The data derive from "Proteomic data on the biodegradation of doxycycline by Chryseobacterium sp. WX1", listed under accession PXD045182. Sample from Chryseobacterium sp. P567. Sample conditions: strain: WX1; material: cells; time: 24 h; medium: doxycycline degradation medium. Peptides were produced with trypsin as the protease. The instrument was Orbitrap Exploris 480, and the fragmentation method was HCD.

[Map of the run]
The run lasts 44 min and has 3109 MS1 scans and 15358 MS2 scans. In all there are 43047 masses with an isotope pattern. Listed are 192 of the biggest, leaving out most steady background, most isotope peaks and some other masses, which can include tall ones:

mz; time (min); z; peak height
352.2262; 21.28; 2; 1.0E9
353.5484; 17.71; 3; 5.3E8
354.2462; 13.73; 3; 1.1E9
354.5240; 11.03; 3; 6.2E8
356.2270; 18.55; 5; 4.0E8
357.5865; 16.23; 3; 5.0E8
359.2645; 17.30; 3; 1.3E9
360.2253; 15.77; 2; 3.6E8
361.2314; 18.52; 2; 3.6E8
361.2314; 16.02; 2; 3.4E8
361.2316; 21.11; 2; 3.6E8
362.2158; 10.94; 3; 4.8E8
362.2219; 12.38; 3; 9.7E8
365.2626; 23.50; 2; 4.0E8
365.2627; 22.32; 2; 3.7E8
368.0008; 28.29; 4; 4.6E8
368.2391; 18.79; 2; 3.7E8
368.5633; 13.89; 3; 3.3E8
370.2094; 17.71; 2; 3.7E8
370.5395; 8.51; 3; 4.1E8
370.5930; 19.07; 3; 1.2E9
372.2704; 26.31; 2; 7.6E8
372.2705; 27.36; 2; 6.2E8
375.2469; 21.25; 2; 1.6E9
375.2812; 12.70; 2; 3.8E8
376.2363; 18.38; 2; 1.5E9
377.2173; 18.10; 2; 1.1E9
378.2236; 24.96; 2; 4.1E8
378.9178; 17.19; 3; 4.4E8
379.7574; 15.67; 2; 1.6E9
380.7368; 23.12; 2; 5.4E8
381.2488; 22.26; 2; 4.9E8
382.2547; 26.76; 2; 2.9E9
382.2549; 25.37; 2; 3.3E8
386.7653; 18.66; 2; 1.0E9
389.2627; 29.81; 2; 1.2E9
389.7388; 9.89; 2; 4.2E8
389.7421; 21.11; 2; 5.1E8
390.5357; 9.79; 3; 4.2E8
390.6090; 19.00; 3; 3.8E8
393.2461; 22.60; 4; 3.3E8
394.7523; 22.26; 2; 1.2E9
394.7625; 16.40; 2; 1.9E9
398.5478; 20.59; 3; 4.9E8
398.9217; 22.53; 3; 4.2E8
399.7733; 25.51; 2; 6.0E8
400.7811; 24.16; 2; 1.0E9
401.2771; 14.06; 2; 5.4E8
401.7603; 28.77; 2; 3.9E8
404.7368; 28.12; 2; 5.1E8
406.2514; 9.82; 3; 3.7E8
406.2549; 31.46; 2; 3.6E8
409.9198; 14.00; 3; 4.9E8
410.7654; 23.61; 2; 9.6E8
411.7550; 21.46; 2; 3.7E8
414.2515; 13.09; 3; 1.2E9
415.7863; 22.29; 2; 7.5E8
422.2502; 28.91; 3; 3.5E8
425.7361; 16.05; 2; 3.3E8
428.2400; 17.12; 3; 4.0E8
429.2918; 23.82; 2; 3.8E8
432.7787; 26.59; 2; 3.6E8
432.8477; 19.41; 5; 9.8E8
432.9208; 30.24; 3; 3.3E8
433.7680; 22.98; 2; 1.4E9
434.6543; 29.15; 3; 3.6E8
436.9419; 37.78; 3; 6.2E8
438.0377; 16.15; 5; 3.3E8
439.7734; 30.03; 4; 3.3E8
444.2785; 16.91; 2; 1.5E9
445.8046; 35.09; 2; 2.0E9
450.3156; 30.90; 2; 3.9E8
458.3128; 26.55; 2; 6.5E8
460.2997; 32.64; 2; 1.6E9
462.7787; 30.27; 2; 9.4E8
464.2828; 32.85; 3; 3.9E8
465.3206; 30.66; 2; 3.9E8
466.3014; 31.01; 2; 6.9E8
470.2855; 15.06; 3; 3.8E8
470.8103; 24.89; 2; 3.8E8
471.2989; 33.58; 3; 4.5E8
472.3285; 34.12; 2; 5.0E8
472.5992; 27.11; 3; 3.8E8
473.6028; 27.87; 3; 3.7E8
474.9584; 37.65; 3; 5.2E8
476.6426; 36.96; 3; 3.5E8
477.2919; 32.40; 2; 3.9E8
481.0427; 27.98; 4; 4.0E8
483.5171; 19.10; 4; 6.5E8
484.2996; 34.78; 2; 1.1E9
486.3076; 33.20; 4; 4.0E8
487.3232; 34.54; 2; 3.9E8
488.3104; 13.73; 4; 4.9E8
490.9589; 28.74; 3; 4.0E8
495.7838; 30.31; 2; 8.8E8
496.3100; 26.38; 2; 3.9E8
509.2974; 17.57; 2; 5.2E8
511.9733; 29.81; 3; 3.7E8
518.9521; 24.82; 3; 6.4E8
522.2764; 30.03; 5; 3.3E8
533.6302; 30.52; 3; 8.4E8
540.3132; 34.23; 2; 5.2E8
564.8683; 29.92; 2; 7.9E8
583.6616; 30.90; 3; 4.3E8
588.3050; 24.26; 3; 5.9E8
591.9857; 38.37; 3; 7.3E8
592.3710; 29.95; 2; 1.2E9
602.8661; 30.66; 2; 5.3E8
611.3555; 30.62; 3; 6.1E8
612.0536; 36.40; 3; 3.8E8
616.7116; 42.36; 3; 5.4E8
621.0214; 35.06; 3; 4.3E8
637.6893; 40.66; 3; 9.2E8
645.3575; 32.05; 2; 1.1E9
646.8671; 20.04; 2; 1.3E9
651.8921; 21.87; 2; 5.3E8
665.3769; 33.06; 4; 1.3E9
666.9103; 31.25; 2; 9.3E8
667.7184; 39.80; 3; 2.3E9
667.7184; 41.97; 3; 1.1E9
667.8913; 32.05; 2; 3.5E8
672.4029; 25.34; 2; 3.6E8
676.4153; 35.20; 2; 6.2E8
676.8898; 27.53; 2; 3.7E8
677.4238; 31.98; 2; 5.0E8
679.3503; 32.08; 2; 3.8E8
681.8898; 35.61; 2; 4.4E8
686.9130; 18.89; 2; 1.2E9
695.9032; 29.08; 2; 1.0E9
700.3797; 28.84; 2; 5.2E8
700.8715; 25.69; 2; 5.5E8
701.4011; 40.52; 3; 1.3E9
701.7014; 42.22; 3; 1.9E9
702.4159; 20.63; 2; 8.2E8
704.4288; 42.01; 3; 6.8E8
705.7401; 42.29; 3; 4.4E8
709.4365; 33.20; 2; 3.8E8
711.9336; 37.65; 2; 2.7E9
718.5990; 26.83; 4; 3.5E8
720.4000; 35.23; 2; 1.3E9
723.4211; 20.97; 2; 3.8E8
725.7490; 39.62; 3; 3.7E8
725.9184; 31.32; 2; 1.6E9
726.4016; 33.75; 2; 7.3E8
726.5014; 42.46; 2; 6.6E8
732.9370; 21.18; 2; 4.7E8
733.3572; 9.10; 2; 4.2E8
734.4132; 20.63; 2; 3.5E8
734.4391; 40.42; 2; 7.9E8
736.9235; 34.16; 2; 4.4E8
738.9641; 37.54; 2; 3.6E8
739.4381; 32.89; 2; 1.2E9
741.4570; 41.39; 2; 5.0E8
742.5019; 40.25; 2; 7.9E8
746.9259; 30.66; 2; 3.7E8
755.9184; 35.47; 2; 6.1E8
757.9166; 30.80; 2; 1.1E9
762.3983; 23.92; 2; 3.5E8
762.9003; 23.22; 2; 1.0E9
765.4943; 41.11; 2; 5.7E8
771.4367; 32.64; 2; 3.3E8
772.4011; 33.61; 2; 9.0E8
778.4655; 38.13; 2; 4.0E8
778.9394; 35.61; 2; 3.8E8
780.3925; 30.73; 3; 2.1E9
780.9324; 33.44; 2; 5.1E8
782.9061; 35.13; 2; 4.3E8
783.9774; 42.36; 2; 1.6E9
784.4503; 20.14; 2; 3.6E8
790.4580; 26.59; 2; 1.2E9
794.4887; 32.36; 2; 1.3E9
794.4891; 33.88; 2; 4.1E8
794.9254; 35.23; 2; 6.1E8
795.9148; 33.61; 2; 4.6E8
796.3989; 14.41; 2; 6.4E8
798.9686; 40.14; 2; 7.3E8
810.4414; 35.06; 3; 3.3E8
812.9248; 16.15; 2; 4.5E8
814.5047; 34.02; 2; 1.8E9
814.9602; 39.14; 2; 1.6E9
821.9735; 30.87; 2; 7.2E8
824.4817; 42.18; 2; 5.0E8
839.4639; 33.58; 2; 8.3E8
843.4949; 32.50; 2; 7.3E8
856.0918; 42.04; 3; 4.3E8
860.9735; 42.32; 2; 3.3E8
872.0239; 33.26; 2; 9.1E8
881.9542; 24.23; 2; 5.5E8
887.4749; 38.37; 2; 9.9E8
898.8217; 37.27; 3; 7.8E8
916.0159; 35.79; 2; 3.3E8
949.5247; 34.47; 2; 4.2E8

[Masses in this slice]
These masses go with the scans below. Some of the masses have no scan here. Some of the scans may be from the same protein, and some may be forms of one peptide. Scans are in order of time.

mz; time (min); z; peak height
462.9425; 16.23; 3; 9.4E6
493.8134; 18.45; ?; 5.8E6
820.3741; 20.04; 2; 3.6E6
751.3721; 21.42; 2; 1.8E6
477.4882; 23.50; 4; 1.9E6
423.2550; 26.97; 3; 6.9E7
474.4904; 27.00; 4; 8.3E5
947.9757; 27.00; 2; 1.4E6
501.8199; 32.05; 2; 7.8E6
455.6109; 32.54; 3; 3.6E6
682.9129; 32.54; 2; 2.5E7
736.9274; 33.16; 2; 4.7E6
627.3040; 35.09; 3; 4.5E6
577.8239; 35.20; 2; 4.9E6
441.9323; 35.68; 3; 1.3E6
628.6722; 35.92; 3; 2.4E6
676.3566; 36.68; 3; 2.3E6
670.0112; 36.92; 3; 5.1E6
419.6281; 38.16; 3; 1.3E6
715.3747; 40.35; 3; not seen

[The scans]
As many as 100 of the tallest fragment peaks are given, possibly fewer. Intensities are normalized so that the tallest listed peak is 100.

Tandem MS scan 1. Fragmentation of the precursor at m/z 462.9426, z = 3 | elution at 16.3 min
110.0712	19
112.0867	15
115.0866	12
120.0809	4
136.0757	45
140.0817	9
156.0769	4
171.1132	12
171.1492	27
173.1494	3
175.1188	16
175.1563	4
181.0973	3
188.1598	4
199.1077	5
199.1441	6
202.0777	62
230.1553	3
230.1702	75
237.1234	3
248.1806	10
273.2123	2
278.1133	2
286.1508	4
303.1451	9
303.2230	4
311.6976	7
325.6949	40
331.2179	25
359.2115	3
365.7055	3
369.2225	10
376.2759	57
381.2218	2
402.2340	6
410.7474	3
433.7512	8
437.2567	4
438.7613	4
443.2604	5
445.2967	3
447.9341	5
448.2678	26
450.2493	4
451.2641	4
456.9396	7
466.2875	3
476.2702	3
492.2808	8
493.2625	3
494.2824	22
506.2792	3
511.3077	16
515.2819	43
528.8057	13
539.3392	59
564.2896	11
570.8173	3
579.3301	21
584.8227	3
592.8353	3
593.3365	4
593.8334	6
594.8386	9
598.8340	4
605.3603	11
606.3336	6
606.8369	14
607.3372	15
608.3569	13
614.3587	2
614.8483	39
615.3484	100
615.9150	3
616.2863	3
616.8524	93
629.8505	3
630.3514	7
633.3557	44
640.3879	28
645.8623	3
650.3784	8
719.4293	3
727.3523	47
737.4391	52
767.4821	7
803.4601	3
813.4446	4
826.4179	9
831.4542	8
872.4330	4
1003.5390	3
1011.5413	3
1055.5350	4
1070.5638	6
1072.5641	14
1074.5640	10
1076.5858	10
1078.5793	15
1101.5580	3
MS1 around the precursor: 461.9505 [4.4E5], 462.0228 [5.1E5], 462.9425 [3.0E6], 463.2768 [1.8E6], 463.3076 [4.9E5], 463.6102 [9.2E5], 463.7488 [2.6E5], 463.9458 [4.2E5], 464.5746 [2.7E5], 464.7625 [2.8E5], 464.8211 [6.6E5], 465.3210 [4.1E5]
Leading candidate: (+229.16)-TYRPTYK(+229.16) - 99%
Source protein: S9 family peptidase (EG352_01865, A0AAD0YU19, Chryseobacterium indologenes)
Peak labels:
ion	m/z
imm(R-NH3)	112.0867
imm(Y)	136.0757
tag ion	230.1702
a1	303.2230
b3++	325.6949
b1	331.2179
b4-NH3++	365.7055
y4++	369.2225
y1	376.2759
y5-NH3++	438.7613
p-H2O+++	456.9396
a2	466.2875
b2-H2O	476.2702
b2	494.2824
b6++	506.2792
y6++	528.8057
y2	539.3392
b3-NH3	633.3557
y3	640.3879
b3	650.3784
y4-H2O	719.4293
y4	737.4391
b5-NH3	831.4542
b6	1011.5413

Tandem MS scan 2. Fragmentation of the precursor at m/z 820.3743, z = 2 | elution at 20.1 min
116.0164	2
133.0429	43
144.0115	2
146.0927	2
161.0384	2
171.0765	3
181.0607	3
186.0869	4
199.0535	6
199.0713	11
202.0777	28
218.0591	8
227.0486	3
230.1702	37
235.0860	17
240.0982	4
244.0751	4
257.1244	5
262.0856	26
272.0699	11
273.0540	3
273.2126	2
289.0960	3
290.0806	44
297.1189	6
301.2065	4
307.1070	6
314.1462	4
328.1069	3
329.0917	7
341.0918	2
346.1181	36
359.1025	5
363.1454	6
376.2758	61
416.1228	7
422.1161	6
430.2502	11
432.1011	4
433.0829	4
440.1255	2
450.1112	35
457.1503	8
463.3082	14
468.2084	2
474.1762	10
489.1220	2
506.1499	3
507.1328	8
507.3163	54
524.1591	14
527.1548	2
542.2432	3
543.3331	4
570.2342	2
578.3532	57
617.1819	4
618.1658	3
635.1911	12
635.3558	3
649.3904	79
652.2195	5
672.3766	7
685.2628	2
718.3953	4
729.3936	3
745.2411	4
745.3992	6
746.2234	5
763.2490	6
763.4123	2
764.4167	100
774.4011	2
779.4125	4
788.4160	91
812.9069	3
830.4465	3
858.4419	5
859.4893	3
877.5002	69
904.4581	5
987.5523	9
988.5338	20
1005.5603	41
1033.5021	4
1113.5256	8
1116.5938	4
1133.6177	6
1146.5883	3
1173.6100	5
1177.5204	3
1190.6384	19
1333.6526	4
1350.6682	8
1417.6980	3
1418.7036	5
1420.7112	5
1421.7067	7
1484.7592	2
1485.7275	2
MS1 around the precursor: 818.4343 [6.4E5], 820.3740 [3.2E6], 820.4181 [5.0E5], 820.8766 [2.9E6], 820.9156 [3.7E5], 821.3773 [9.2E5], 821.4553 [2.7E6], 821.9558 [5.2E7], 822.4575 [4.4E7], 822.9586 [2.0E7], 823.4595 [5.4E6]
Leading candidate: C(+57.02)EC(+57.02)GQQLDAAMK(+229.16) - 99%
Source protein: GTP cyclohydrolase-2 (ribA, A0A411DSF4, Chryseobacterium indologenes)
Peak labels:
ion	m/z
a1	133.0429
internal-GQ	186.0869
internal-C(+57.02)G	218.0591
tag ion	230.1702
internal-QQ	257.1244
a2	262.0856
b2-H2O	272.0699
b2	290.0806
internal-GQQ	314.1462
internal-C(+57.02)GQ	346.1181
y1	376.2758
a3	422.1161
y6-H2O++	430.2502
b3-H2O	432.1011
b3	450.1112
internal-C(+57.02)GQQ	474.1762
b4-H2O	489.1220
b4	507.1328
y2	507.3163
y3	578.3532
b5-H2O	617.1819
b5-NH3	618.1658
b5	635.1911
y4	649.3904
b6-H2O	745.2411
b6-NH3	746.2234
b6	763.2490
y5	764.4167
y6-H2O	859.4893
y6	877.5002
y7-H2O	987.5523
y7-NH3	988.5338
y7	1005.5603
y8-NH3	1116.5938
y8	1133.6177
y9-NH3	1173.6100
y9	1190.6384
y10-NH3	1333.6526
y10	1350.6682

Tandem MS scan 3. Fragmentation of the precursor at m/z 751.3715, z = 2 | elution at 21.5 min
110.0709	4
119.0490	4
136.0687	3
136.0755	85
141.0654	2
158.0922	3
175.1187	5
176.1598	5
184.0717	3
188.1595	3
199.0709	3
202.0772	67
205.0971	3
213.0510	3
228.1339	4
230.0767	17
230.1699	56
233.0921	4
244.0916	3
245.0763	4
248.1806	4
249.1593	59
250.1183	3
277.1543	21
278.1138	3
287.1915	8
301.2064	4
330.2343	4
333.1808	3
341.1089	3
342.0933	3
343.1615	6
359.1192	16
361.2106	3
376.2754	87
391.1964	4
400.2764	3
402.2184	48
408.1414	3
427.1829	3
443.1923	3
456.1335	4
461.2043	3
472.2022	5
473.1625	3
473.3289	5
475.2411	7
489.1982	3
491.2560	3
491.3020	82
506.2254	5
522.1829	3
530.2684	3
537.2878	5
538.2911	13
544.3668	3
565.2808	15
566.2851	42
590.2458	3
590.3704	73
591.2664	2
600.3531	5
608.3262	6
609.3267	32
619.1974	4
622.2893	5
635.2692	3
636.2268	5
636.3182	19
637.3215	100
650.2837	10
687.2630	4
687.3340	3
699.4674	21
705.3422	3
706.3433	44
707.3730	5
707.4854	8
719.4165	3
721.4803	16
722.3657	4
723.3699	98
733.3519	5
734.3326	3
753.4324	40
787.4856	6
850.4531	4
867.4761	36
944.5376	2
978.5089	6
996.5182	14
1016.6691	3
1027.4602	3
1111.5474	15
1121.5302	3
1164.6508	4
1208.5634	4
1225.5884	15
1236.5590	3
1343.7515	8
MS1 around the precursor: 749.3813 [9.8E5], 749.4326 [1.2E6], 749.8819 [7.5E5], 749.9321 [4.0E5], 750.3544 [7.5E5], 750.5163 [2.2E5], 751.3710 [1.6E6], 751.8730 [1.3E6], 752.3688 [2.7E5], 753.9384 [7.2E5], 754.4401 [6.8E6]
Leading candidate: YLNDENYVDK(+229.16) - 99%
Source protein: YfhO family protein (EU348_03905, A0A411DJ04, Chryseobacterium indologenes)
Peak labels:
ion	m/z
imm(Y)	136.0755
tag ion	230.1699
a2	249.1593
b2	277.1543
internal-NDE-H2O	341.1089
internal-LND	343.1615
internal-NDE	359.1192
y1	376.2754
b3	391.1964
internal-LNDE	472.2022
internal-NDEN	473.1625
b4-NH3	489.1982
y2	491.3020
b4	506.2254
internal-DENY	522.1829
y3	590.3704
b5	635.2692
y4	753.4324
y5-NH3	850.4531
y5	867.4761
y6-H2O	978.5089
y6	996.5182
y7	1111.5474
y8-NH3	1208.5634
y8	1225.5884

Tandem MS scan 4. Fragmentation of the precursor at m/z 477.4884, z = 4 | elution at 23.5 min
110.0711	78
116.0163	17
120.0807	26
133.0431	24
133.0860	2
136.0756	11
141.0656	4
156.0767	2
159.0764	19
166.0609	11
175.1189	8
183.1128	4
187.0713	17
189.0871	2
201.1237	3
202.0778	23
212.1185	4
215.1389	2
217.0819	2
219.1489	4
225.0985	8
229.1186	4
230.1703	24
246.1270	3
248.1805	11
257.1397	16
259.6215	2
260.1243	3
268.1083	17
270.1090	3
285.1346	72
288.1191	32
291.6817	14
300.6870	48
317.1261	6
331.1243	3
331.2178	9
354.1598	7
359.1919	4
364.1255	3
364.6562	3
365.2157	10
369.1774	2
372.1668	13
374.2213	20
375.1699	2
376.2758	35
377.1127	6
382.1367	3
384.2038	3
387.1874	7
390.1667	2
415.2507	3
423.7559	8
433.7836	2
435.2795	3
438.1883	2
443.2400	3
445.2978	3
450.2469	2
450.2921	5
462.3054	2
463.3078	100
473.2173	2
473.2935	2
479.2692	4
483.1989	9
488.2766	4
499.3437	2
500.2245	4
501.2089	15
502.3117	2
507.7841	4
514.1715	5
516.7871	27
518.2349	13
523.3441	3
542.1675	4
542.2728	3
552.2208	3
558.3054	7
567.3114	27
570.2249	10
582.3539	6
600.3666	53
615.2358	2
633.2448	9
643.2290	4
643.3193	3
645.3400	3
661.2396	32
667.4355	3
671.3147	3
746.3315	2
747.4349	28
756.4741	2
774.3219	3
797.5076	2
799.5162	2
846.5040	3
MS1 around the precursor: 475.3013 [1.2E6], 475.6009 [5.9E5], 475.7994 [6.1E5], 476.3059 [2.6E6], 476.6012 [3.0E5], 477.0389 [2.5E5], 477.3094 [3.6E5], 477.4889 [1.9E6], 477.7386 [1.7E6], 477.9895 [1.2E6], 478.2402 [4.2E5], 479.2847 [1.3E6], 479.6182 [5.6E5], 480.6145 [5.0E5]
Leading candidate: FHSEC(+57.02)ITGEVFHSK(+229.16) - 99%
Source protein: GTP cyclohydrolase-2 (ribA, A0A411DSF4, Chryseobacterium indologenes)
Peak labels:
ion	m/z
imm(H)	110.0711
imm(F)	120.0807
imm(C(cam))	133.0431
internal-TG-H2O	141.0656
internal-TG	159.0764
internal-GE	187.0713
internal-SE-CO	189.0871
internal-EV-CO	201.1237
internal-IT	215.1389
internal-SE	217.0819
internal-HS	225.0985
internal-EV	229.1186
tag ion	230.1703
a2	257.1397
internal-TGE-H2O	270.1090
b2	285.1346
internal-TGE	288.1191
y3-H2O++	291.6817
y3++	300.6870
b5++	331.1243
b3-H2O	354.1598
y4-H2O++	365.2157
b3	372.1668
y4++	374.2213
internal-C(+57.02)IT	375.1699
y1	376.2758
internal-SEC(+57.02)	377.1127
internal-VFH	384.2038
internal-TGEV	387.1874
y5++	423.7559
b7++	438.1883
y2-H2O	445.2978
y2	463.3078
a4	473.2173
y6-H2O++	479.2692
b4-H2O	483.1989
y6++	488.2766
b4	501.2089
y7-H2O++	507.7841
internal-HSEC(+57.02)	514.1715
y7++	516.7871
y8-H2O++	558.3054
y8++	567.3114
y3-H2O	582.3539
y3	600.3666
a5	633.2448
b5-H2O	643.2290
b5	661.2396
a6	746.3315
y4	747.4349
b6	774.3219
y5	846.5040

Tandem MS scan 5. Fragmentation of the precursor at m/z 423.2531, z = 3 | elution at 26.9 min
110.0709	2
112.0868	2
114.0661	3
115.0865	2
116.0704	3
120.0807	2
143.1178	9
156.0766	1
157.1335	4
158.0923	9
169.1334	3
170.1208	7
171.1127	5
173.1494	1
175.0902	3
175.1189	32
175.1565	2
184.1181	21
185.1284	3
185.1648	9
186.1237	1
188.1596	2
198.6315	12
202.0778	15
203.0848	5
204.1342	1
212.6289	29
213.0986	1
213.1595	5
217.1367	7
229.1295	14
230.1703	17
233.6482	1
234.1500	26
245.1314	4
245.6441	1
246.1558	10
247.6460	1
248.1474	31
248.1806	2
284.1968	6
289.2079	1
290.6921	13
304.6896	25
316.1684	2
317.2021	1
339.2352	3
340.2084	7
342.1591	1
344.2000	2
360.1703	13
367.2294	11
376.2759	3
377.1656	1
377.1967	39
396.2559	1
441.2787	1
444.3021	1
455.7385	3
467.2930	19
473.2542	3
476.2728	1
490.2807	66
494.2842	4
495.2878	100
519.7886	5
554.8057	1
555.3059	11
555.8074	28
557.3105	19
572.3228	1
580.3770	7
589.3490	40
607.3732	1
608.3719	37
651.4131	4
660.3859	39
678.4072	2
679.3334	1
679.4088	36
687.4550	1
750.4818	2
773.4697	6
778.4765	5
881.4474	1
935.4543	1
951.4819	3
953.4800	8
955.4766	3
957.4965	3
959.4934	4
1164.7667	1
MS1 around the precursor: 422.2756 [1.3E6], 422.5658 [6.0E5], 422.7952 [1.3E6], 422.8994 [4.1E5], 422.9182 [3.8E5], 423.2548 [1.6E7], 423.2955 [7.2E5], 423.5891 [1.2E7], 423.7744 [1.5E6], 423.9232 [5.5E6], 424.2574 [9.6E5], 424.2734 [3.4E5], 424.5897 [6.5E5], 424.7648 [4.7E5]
Leading candidate: (+229.16)-HGALAVIMAR - 99%
Source protein: DedA family protein (EU348_08280, A0A411DLM4, Chryseobacterium indologenes)
Peak labels:
ion	m/z
imm(H)	110.0709
imm(R-NH3)	112.0868
internal-AV-CO	143.1178
internal-AL-CO	157.1335
y1-NH3	158.0923
internal-AV	171.1127
internal-MA-CO	175.0902
y1	175.1189
b1++	184.1181
internal-AL	185.1284
internal-VI-CO	185.1648
internal-MA	203.0848
b2++	212.6289
internal-VI	213.1595
internal-IM-CO	217.1367
y2-NH3	229.1295
tag ion	230.1703
internal-IM	245.1314
y4++	245.6441
y2	246.1558
b3++	248.1474
internal-LAV	284.1968
b4++	304.6896
internal-IMA	316.1684
a1	339.2352
b5++	340.2084
internal-VIM	344.2000
y3-NH3	360.1703
b1	367.2294
y3	377.1967
a2	396.2559
a3	467.2930
y4-NH3	473.2542
y4	490.2807
b3	495.2878
y5-NH3	572.3228
a4	580.3770
y5	589.3490
b4	608.3719
a5	651.4131
y6	660.3859
b5	679.4088
a6	750.4818
y7	773.4697
b6	778.4765

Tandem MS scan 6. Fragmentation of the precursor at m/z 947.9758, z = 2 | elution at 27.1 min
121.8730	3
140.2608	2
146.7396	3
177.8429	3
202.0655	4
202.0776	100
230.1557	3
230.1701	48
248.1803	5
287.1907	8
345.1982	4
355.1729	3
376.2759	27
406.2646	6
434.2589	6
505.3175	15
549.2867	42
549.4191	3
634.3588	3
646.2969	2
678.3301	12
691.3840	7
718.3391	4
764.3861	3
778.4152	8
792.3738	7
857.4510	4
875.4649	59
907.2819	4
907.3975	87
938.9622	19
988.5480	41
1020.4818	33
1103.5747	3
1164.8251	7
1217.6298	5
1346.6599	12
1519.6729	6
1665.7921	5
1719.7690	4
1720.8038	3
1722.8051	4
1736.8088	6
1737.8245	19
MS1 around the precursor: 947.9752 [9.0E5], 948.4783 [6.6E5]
Leading candidate: (+229.16)-GFDENDLPSGEEK(+229.16) - 99%
Source protein: Coproporphyrinogen-III oxidase (AOB46_05760, A0A0N0IXN5, Chryseobacterium indologenes)
Peak labels:
ion	m/z
tag ion	230.1701
b1	287.1907
y1	376.2759
a2	406.2646
b2	434.2589
y2	505.3175
b3	549.2867
y3	634.3588
b4	678.3301
y4	691.3840
y5	778.4152
b5	792.3738
y6-H2O	857.4510
y6	875.4649
b6	907.3975
p-H2O++	938.9622
y7	988.5480
b7	1020.4818
y8	1103.5747
y9	1217.6298
y10	1346.6599
b12	1519.6729

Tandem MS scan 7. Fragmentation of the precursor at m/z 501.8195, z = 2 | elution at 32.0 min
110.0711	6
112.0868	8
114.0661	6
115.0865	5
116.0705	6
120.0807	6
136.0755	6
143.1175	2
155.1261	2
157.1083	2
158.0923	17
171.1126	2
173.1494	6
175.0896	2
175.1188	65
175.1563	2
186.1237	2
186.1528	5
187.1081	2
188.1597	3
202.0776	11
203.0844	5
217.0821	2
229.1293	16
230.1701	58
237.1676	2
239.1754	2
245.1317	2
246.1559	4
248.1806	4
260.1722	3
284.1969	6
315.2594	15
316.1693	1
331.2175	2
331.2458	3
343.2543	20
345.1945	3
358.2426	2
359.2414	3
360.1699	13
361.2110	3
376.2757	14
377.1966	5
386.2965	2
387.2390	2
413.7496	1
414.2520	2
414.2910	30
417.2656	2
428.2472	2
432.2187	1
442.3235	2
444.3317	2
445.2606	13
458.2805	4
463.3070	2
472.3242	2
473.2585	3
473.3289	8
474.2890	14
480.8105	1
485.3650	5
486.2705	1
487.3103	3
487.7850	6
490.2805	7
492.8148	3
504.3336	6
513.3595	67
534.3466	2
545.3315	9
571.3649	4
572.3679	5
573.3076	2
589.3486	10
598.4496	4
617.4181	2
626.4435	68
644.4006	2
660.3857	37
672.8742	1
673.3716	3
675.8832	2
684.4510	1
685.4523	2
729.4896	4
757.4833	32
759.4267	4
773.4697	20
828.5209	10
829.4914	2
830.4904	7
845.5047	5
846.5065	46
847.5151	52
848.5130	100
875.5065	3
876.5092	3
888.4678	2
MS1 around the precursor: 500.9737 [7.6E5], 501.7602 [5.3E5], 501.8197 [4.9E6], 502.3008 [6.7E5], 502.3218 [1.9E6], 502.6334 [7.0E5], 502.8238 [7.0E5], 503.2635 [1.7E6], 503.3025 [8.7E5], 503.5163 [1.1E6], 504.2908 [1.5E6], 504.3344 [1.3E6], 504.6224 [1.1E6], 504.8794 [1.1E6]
Compared with scan 5, this peptide measures about 265.11 Da lighter. Recurring here: that scan's y1, y2, y3, y4, y5 and y6. Moved by the same mass: scan 5's b4 to 343.2543 (b1 here), b5 to 414.2910 (b2 here), b6 to 513.3595 (b3 here).
Leading candidate: (+229.16)-LAVIMAR - 99%
Source protein: DedA family protein (EU348_08280, A0A411DLM4, Chryseobacterium indologenes)
Peak labels:
ion	m/z
imm(R-NH3)	112.0868
internal-AV-CO	143.1175
y1-H2O	157.1083
y1-NH3	158.0923
internal-AV	171.1126
internal-MA-CO	175.0896
y1	175.1188
internal-MA	203.0844
y2-NH3	229.1293
tag ion	230.1701
internal-IM	245.1317
y2	246.1559
internal-AVI	284.1969
a1	315.2594
internal-IMA	316.1693
b1	343.2543
y3-NH3	360.1699
y3	377.1966
a2	386.2965
b2	414.2910
y4-NH3	473.2585
a3	485.3650
y4	490.2805
p-H2O++	492.8148
b3	513.3595
y5	589.3486
a4	598.4496
b4	626.4435
y6	660.3857
a5	729.4896
b5	757.4833
b6	828.5209

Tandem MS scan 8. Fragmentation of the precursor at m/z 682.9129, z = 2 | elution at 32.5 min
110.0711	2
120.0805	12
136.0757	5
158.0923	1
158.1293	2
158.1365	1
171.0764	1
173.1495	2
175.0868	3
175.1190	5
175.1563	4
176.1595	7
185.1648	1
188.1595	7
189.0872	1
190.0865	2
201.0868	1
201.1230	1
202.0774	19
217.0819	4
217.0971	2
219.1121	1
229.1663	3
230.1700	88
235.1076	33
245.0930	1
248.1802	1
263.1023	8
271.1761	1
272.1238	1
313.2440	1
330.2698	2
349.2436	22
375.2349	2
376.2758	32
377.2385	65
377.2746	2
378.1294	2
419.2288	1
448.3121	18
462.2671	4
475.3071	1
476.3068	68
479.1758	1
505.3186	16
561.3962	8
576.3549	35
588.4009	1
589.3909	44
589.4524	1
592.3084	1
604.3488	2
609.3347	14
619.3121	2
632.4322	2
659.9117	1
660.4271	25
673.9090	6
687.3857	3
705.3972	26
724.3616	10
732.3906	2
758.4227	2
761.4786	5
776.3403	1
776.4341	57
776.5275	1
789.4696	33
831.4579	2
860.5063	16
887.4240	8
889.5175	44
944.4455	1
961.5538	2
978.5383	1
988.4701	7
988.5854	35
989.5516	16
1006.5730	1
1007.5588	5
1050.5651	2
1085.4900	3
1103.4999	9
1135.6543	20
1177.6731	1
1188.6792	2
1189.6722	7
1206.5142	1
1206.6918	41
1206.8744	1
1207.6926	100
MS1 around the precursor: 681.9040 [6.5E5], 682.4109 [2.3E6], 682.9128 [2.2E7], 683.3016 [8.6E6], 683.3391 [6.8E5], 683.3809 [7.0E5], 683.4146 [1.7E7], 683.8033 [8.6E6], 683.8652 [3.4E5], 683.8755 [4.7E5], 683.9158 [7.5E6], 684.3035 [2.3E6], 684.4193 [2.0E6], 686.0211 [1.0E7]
Leading candidate: (+229.16)-FVIAEAEK(+229.16) - 99%
Source protein: HD domain-containing protein (EG352_09830, A0AAD0YVH7, Chryseobacterium indologenes)
Peak labels:
ion	m/z
imm(F)	120.0805
internal-AE	201.0868
tag ion	230.1700
internal-AEA	272.1238
a1	349.2436
y1	376.2758
b1	377.2385
a2	448.3121
b2	476.3068
y2	505.3186
a3	561.3962
y3	576.3549
b3	589.3909
a4	632.4322
b4	660.4271
p-H2O++	673.9090
y4-H2O	687.3857
y4	705.3972
y5-H2O	758.4227
a5	761.4786
y5	776.4341
b5	789.4696
b6	860.5063
y6	889.5175
a7	961.5538
y7	988.5854
b7	989.5516

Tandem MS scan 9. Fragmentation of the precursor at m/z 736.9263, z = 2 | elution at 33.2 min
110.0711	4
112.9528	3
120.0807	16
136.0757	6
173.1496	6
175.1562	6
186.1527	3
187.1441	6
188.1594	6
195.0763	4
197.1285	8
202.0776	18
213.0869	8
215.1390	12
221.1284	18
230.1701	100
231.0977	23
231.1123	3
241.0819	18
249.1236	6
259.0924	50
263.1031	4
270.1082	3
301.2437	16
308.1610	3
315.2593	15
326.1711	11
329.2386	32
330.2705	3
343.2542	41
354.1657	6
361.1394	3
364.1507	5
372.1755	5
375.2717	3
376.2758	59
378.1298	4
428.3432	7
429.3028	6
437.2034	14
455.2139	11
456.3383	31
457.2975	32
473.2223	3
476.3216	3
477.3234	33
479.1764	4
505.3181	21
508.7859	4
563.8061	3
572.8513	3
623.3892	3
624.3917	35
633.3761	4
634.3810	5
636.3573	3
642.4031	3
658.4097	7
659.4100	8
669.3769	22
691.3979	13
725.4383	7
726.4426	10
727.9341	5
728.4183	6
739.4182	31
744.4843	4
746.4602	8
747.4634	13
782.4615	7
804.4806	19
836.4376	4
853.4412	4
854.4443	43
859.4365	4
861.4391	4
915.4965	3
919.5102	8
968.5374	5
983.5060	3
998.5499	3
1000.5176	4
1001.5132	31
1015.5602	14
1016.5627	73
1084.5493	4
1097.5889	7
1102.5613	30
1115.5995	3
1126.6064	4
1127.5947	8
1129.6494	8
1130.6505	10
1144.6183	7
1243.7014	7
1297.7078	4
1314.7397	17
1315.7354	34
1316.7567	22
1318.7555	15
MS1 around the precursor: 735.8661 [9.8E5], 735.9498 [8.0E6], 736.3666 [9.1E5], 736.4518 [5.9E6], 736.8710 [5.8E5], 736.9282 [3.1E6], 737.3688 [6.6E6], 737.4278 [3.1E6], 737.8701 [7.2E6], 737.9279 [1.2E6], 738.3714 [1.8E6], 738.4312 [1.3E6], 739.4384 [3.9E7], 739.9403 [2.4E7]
Leading candidate: (+229.16)-VQPDLWEK(+229.16) - 99%
Source protein: Peptidase (EG352_01555, A0AAD0YPQ3, Chryseobacterium indologenes)
Peak labels:
ion	m/z
tag ion	230.1701
a1	301.2437
internal-PDL	326.1711
b1	329.2386
y1	376.2758
a2	429.3028
b2	457.2975
y2	505.3181
y6++	508.7859
y7-H2O++	563.8061
b4	669.3769
y3	691.3979
p-NH3++	728.4183
b5	782.4615
y4	804.4806
y5	919.5102
b6	968.5374
y6-H2O	998.5499
y6	1016.5627
b7	1097.5889
y7-H2O	1126.6064
y7-NH3	1127.5947
y7	1144.6183

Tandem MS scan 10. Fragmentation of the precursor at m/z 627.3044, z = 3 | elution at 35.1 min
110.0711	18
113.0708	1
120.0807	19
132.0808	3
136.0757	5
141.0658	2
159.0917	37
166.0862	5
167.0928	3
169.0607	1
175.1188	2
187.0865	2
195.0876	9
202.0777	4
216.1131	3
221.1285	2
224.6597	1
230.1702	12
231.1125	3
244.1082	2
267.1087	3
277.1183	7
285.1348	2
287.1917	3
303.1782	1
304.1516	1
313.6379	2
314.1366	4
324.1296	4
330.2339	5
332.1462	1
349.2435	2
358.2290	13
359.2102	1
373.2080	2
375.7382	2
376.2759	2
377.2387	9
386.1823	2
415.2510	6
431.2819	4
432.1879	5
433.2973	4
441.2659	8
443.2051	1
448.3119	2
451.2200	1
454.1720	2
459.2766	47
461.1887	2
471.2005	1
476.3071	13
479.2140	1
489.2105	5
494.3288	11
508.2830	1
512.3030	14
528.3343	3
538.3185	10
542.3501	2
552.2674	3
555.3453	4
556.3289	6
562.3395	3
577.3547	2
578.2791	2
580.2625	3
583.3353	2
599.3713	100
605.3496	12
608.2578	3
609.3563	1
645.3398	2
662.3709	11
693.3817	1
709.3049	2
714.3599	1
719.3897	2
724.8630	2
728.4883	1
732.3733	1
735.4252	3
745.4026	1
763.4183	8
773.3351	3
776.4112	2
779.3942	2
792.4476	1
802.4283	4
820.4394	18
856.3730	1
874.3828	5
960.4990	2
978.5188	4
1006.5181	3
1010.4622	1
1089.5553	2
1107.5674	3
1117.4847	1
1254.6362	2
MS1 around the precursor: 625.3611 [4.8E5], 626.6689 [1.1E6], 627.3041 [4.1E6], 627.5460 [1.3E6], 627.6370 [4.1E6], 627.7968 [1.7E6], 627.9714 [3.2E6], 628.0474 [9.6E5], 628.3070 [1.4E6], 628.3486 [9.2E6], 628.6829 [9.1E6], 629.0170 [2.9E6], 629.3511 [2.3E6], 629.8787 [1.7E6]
Leading candidate: (+229.16)-FVEGTGWTFHGHEF - 99%
Source protein: HD domain-containing protein (EG352_09830, A0AAD0YVH7, Chryseobacterium indologenes)
Peak labels:
ion	m/z
imm(H)	110.0711
imm(F)	120.0807
imm(W)	159.0917
y1	166.0862
tag ion	230.1702
y2-H2O	277.1183
y5++	313.6379
internal-GHE	324.1296
internal-HGH	332.1462
a1	349.2435
b1	377.2387
internal-TFH	386.1823
y3	432.1879
internal-TFHG	443.2051
a2	448.3119
internal-HGHE	461.1887
y4-H2O	471.2005
b2	476.3071
internal-FHGH	479.2140
y4	489.2105
a3	577.3547
b3	605.3496
y5-H2O	608.2578
b4	662.3709
b11++	724.8630
a5	735.4252
b5-H2O	745.4026
b5	763.4183
y6	773.3351
a6	792.4476
b6-H2O	802.4283
b6	820.4394
y7-H2O	856.3730
y7	874.3828
a7	978.5188
b7	1006.5181
b8-H2O	1089.5553
b8	1107.5674
y9	1117.4847
b9	1254.6362

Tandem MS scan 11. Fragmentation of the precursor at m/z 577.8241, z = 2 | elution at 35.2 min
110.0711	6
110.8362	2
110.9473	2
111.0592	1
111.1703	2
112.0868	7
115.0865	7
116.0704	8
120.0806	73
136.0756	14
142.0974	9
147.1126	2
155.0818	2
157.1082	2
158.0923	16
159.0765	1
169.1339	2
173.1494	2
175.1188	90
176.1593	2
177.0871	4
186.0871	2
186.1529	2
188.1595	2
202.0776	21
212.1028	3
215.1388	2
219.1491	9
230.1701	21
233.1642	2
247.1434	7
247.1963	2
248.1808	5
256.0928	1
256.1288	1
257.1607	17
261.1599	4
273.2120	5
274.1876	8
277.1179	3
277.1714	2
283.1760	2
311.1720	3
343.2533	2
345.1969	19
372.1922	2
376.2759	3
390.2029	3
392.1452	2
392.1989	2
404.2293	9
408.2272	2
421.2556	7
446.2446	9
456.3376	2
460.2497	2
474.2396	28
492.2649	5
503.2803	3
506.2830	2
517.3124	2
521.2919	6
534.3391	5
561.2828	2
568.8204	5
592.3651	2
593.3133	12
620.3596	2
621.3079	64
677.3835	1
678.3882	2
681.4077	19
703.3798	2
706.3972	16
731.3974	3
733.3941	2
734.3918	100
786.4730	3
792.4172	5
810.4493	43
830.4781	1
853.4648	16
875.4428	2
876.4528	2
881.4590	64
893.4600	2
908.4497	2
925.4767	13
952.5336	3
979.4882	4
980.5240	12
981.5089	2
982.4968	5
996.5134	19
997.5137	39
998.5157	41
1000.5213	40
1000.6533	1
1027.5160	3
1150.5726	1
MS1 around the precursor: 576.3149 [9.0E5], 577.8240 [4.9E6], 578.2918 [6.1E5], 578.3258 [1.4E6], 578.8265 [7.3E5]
Leading candidate: (+229.16)-DEFLFVR - 99%
Source protein: Response regulator transcription factor (EU348_21005, A0A411DT25, Chryseobacterium indologenes)
Peak labels:
ion	m/z
imm(R-NH3)	112.0868
imm(F)	120.0806
y1-H2O	157.1082
y1-NH3	158.0923
y1	175.1188
internal-FV-CO	219.1491
tag ion	230.1701
internal-FL-CO	233.1642
internal-FV	247.1434
y2-NH3	257.1607
internal-FL	261.1599
y2	274.1876
internal-EF	277.1179
b1	345.1969
internal-EFL-H2O	372.1922
internal-EFL	390.2029
y3-NH3	404.2293
internal-FLF	408.2272
y3	421.2556
a2	446.2446
b2	474.2396
y4-NH3	517.3124
y4	534.3391
p-H2O++	568.8204
a3	593.3133
b3	621.3079
y5	681.4077
a4	706.3972
b4	734.3918
y6	810.4493
a5	853.4648
b5	881.4590
a6	952.5336
b6	980.5240

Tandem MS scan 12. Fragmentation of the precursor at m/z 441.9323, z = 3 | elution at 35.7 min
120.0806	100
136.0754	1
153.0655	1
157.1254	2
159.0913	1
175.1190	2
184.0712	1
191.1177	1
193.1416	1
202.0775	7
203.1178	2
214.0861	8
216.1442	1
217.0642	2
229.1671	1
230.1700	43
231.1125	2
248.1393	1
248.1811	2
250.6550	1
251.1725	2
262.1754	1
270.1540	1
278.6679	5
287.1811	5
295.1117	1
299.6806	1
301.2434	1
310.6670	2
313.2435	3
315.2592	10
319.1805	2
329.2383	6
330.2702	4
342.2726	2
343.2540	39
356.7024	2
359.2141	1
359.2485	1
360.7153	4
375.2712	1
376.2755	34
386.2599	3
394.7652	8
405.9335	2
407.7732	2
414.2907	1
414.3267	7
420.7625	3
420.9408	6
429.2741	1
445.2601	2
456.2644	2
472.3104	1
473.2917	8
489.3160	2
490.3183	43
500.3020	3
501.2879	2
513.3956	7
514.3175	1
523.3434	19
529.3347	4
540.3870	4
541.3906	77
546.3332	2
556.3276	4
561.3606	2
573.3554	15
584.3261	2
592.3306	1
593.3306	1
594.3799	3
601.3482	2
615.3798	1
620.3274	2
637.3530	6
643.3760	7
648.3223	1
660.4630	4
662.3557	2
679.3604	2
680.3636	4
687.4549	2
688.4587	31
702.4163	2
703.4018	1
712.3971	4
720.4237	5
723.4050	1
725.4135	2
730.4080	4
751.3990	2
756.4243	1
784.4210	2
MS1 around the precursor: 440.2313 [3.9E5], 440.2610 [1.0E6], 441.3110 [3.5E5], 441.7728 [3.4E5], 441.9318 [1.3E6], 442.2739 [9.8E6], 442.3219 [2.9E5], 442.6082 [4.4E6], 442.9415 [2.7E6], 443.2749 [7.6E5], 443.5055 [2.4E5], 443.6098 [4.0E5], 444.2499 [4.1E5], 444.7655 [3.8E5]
Leading candidate: (+229.16)-LWNSAFK(+229.16) - 95%
Source protein: C-type cytochrome (EU348_06305, A0A411DKC3, Chryseobacterium indologenes)
Peak labels:
ion	m/z
imm(F)	120.0806
imm(W)	159.0913
tag ion	230.1700
y2++	262.1754
a1	315.2592
b1	343.2540
y1-NH3	359.2485
y1	376.2755
y2	523.3434
b2	529.3347
y3	594.3799
a3	615.3798
b3	643.3760
a4	702.4163
b4-H2O	712.3971
b4	730.4080
b5-NH3	784.4210

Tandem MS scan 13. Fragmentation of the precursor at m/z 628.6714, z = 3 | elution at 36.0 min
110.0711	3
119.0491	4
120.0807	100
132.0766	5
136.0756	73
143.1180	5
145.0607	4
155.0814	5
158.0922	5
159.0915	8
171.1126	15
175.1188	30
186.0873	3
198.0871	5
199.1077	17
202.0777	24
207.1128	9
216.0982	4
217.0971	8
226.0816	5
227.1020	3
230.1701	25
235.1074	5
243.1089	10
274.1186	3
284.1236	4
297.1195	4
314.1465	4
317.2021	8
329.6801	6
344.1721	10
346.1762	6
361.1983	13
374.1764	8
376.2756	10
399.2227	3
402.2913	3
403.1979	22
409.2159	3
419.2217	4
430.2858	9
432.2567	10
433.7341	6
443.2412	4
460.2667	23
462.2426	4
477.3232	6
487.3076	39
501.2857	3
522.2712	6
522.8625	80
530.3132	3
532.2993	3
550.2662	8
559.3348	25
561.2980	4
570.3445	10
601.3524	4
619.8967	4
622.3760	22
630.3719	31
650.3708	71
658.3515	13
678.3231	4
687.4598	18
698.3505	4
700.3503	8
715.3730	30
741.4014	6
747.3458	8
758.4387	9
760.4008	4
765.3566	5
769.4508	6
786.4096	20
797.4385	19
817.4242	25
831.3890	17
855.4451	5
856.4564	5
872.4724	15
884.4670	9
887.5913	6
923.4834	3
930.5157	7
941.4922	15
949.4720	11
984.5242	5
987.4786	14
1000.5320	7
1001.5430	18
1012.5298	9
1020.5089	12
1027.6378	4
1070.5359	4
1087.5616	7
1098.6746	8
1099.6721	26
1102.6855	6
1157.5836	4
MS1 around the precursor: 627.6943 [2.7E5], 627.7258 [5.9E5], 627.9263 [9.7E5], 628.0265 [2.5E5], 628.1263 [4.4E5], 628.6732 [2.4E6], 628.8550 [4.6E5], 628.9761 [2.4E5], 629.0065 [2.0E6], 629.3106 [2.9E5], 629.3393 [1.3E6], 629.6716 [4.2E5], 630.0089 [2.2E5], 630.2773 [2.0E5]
Leading candidate: (+229.16)-SIGYFSGANQAVVWR - 99%
Source protein: Iron-sulfur cluster carrier protein (AOB46_17680, A0A0N0IUN5, Chryseobacterium indologenes)
Peak labels:
ion	m/z
imm(F)	120.0807
imm(Y)	136.0756
internal-IG-CO	143.1180
internal-SG	145.0607
y1-NH3	158.0922
imm(W)	159.0915
internal-IG	171.1126
y1	175.1188
internal-AN	186.0873
internal-SGA-H2O	198.0871
internal-FS-CO	207.1128
internal-SGA	216.0982
internal-FS-H2O	217.0971
tag ion	230.1701
internal-FS	235.1074
internal-NQ	243.1089
internal-ANQ	314.1465
b1	317.2021
y2-NH3	344.1721
y2	361.1983
a2	402.2913
b2	430.2858
y3-NH3	443.2412
y3	460.2667
b3	487.3076
y4	559.3348
a4	622.3760
y5	630.3719
b4	650.3708
y6-NH3	741.4014
b5	797.4385
y7-NH3	855.4451
y7	872.4724
b6	884.4670
b7-H2O	923.4834
b7	941.4922
y9	1000.5320
b8	1012.5298
y10-NH3	1070.5359
y10	1087.5616

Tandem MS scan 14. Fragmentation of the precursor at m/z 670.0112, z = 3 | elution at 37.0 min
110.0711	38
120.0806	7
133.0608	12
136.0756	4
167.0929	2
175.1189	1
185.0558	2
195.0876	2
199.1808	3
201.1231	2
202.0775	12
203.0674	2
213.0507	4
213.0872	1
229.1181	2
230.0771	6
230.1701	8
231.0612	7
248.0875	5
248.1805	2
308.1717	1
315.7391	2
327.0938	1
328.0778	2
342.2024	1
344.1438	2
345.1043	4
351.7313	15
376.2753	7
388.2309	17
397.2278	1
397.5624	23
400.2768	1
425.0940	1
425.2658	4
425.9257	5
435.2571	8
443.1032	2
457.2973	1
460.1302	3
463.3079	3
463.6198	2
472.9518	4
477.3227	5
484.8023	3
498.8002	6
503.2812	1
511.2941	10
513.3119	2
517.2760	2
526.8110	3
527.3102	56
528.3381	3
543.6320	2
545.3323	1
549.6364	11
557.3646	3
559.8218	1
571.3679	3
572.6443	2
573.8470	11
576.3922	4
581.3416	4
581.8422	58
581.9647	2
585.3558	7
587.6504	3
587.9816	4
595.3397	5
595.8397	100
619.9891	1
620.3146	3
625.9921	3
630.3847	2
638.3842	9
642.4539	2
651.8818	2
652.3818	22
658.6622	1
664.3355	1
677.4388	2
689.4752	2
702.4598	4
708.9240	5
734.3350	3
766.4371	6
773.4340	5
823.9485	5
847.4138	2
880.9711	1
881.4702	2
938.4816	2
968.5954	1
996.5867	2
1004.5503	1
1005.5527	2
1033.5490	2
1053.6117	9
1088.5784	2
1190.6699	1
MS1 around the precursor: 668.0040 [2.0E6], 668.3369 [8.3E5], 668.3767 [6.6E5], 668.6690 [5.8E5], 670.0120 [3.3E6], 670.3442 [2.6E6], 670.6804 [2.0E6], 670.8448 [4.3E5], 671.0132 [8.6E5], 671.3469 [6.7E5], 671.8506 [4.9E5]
Leading candidate: (+229.16)-K(+229.16)DFFGHLLDDNDN - 99%
Source protein: GTP cyclohydrolase-2 (ribA, A0A411DSF4, Chryseobacterium indologenes)
Peak labels:
ion	m/z
imm(H)	110.0711
imm(F)	120.0806
y1	133.0608
internal-GH-CO	167.0929
internal-GH	195.0876
internal-LD-CO	201.1231
internal-LD	229.1181
y2-H2O	230.0771
tag ion	230.1701
y2-NH3	231.0612
y2	248.0875
internal-GHL	308.1717
internal-LLD	342.2024
internal-LDD	344.1438
y3-NH3	345.1043
b2++	351.7313
b3++	425.2658
y4-NH3	460.1302
b4++	498.8002
b5++	527.3102
b6++	595.8397
b7++	652.3818
p-NH3+++	664.3355
b2	702.4598
b8++	708.9240
b9++	766.4371
b10++	823.9485
b11++	880.9711
b11++ iso1	881.4702
b12++	938.4816
a4	968.5954
b4	996.5867
b5	1053.6117
b6	1190.6699

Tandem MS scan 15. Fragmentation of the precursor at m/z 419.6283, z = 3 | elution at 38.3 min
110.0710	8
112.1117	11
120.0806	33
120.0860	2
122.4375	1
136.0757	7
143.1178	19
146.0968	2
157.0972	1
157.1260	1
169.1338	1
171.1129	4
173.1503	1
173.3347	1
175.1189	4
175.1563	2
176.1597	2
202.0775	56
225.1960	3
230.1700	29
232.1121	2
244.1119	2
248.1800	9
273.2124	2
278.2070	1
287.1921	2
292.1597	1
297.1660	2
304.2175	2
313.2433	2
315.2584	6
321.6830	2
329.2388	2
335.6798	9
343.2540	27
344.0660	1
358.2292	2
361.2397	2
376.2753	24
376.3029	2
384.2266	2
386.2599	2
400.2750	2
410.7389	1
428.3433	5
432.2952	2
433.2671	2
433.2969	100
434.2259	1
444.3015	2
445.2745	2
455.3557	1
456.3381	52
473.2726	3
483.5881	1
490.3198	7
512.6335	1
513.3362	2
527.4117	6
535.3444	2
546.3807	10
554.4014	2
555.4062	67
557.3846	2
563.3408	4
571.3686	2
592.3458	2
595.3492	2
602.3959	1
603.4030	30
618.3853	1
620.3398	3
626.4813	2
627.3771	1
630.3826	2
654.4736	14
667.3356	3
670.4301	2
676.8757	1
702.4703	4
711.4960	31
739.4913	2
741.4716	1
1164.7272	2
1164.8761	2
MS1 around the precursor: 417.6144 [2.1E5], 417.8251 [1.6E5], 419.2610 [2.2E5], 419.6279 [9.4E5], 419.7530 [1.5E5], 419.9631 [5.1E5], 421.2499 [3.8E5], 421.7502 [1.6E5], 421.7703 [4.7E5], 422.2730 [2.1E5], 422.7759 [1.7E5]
Leading candidate: (+229.16)-LIVVGIGK(+229.16) - 99%
Source protein: KpsF/GutQ family sugar-phosphate isomerase (EG352_04755, A0AAD0YU15, Chryseobacterium indologenes)
Peak labels:
ion	m/z
internal-GI-CO	143.1178
internal-VG	157.0972
internal-GI	171.1129
tag ion	230.1700
a1	315.2584
b1	343.2540
y1	376.2753
a2	428.3433
y2	433.2969
b2	456.3381
a3	527.4117
y3	546.3807
b3	555.4062
y4	603.4030
a4	626.4813
b4	654.4736
y5	702.4703
b5	711.4960

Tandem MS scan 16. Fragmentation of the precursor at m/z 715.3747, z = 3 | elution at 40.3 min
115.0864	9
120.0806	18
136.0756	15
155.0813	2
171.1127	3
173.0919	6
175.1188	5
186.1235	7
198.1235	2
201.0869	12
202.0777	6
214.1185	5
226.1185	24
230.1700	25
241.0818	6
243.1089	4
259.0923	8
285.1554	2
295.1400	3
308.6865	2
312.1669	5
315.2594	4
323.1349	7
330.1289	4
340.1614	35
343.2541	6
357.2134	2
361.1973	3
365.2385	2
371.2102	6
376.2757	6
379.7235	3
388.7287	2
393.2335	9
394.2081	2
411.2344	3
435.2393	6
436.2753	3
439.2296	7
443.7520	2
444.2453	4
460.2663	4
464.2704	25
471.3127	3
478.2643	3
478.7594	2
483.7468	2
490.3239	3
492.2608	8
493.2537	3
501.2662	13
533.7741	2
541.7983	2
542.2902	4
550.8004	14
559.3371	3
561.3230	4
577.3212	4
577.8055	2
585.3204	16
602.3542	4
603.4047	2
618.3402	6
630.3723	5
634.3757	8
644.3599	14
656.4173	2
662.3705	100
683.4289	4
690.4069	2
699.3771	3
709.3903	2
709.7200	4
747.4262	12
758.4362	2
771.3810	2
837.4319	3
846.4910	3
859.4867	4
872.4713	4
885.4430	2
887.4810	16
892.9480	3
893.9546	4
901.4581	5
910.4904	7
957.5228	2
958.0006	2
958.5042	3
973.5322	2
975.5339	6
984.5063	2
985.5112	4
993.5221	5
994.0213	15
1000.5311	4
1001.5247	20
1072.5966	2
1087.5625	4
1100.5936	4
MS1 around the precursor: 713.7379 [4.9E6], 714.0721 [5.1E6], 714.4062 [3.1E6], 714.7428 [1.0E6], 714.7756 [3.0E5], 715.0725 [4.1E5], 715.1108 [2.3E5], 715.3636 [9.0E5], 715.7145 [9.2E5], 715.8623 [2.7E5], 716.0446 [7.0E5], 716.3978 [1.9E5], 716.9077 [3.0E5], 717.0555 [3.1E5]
Compared with scan 13, this peptide measures about 260.11 Da heavier. Shared peaks include that scan's y1, y2, y3, y4, y5, y7, y9 and y10. Shifted by that mass: that scan's b1 to 577.3212 (b3 here), b2 to 690.4069 (b4 here), b3 to 747.4262 (b5 here), b4 to 910.4904 (b6 here).
Leading candidate: (+229.16)-M(+15.99)LSIGYFSGANQAVVWR - 99%
Source protein: Iron-sulfur cluster carrier protein (AOB46_17680, A0A0N0IUN5, Chryseobacterium indologenes)
Peak labels:
ion	m/z
imm(F)	120.0806
imm(Y)	136.0756
y1	175.1188
tag ion	230.1700
y2	361.1973
y3	460.2663
y9-NH3++	492.2608
y4	559.3371
b3	577.3212
y5	630.3723
b5-CH4SO	683.4289
b4	690.4069
b5	747.4262
y6	758.4362
b6-CH4SO	846.4910
y7	872.4713
b6	910.4904
y9	1000.5311
y10	1087.5625

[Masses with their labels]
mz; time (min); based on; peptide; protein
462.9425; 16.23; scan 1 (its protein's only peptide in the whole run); (+229.16)-TYRPTYK(+229.16); S9 family peptidase (A0AAD0YU19) (rests on one peptide)
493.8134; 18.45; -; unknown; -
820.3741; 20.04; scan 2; C(+57.02)EC(+57.02)GQQLDAAMK(+229.16); ribA
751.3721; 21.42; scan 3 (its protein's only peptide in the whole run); YLNDENYVDK(+229.16); YfhO family protein (A0A411DJ04) (rests on one peptide)
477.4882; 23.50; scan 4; FHSEC(+57.02)ITGEVFHSK(+229.16); ribA
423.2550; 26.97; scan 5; (+229.16)-HGALAVIMAR; DedA family protein (A0A411DLM4)
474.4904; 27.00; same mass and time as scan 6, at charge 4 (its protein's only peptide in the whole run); (+229.16)-GFDENDLPSGEEK(+229.16); Coproporphyrinogen-III oxidase (A0A0N0IXN5) (rests on one peptide)
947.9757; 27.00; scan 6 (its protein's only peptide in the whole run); (+229.16)-GFDENDLPSGEEK(+229.16); Coproporphyrinogen-III oxidase (A0A0N0IXN5) (rests on one peptide)
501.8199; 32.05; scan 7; (+229.16)-LAVIMAR; DedA family protein (A0A411DLM4)
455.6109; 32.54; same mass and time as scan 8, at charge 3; (+229.16)-FVIAEAEK(+229.16); HD domain-containing protein (A0AAD0YVH7)
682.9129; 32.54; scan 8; (+229.16)-FVIAEAEK(+229.16); HD domain-containing protein (A0AAD0YVH7)
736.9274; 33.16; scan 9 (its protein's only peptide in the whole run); (+229.16)-VQPDLWEK(+229.16); Peptidase (A0AAD0YPQ3) (rests on one peptide)
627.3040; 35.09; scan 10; (+229.16)-FVEGTGWTFHGHEF; HD domain-containing protein (A0AAD0YVH7)
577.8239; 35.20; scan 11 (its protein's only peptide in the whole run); (+229.16)-DEFLFVR; Response regulator transcription factor (A0A411DT25) (rests on one peptide)
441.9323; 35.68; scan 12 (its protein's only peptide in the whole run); (+229.16)-LWNSAFK(+229.16); C-type cytochrome (A0A411DKC3) (rests on one peptide)
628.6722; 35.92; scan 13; (+229.16)-SIGYFSGANQAVVWR; Iron-sulfur cluster carrier protein (A0A0N0IUN5)
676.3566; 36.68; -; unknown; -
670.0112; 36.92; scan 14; (+229.16)-K(+229.16)DFFGHLLDDNDN; ribA
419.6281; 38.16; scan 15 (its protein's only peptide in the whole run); (+229.16)-LIVVGIGK(+229.16); KpsF/GutQ family sugar-phosphate isomerase (A0AAD0YU15) (rests on one peptide)
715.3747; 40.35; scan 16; (+229.16)-M(+15.99)LSIGYFSGANQAVVWR; Iron-sulfur cluster carrier protein (A0A0N0IUN5)

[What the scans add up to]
- Scans 2, 4 and 14: 3 peptides of GTP cyclohydrolase-2 (ribA, A0A411DSF4, Chryseobacterium indologenes). These scans cover residues 50-63, 65-76 and 186-198 of its 198 residues.
- Scans 5 and 7: 2 peptides of DedA family protein (EU348_08280, A0A411DLM4, Chryseobacterium indologenes). These scans cover residues 125-134 of its 231 residues.
- Scans 8 and 10: 2 peptides of HD domain-containing protein (EG352_09830, A0AAD0YVH7, Chryseobacterium indologenes). These scans cover residues 297-310 and 460-467 of its 472 residues.
- Scans 13 and 16: 2 peptides of Iron-sulfur cluster carrier protein (AOB46_17680, A0A0N0IUN5, Chryseobacterium indologenes). These scans cover residues 167-183 of its 369 residues.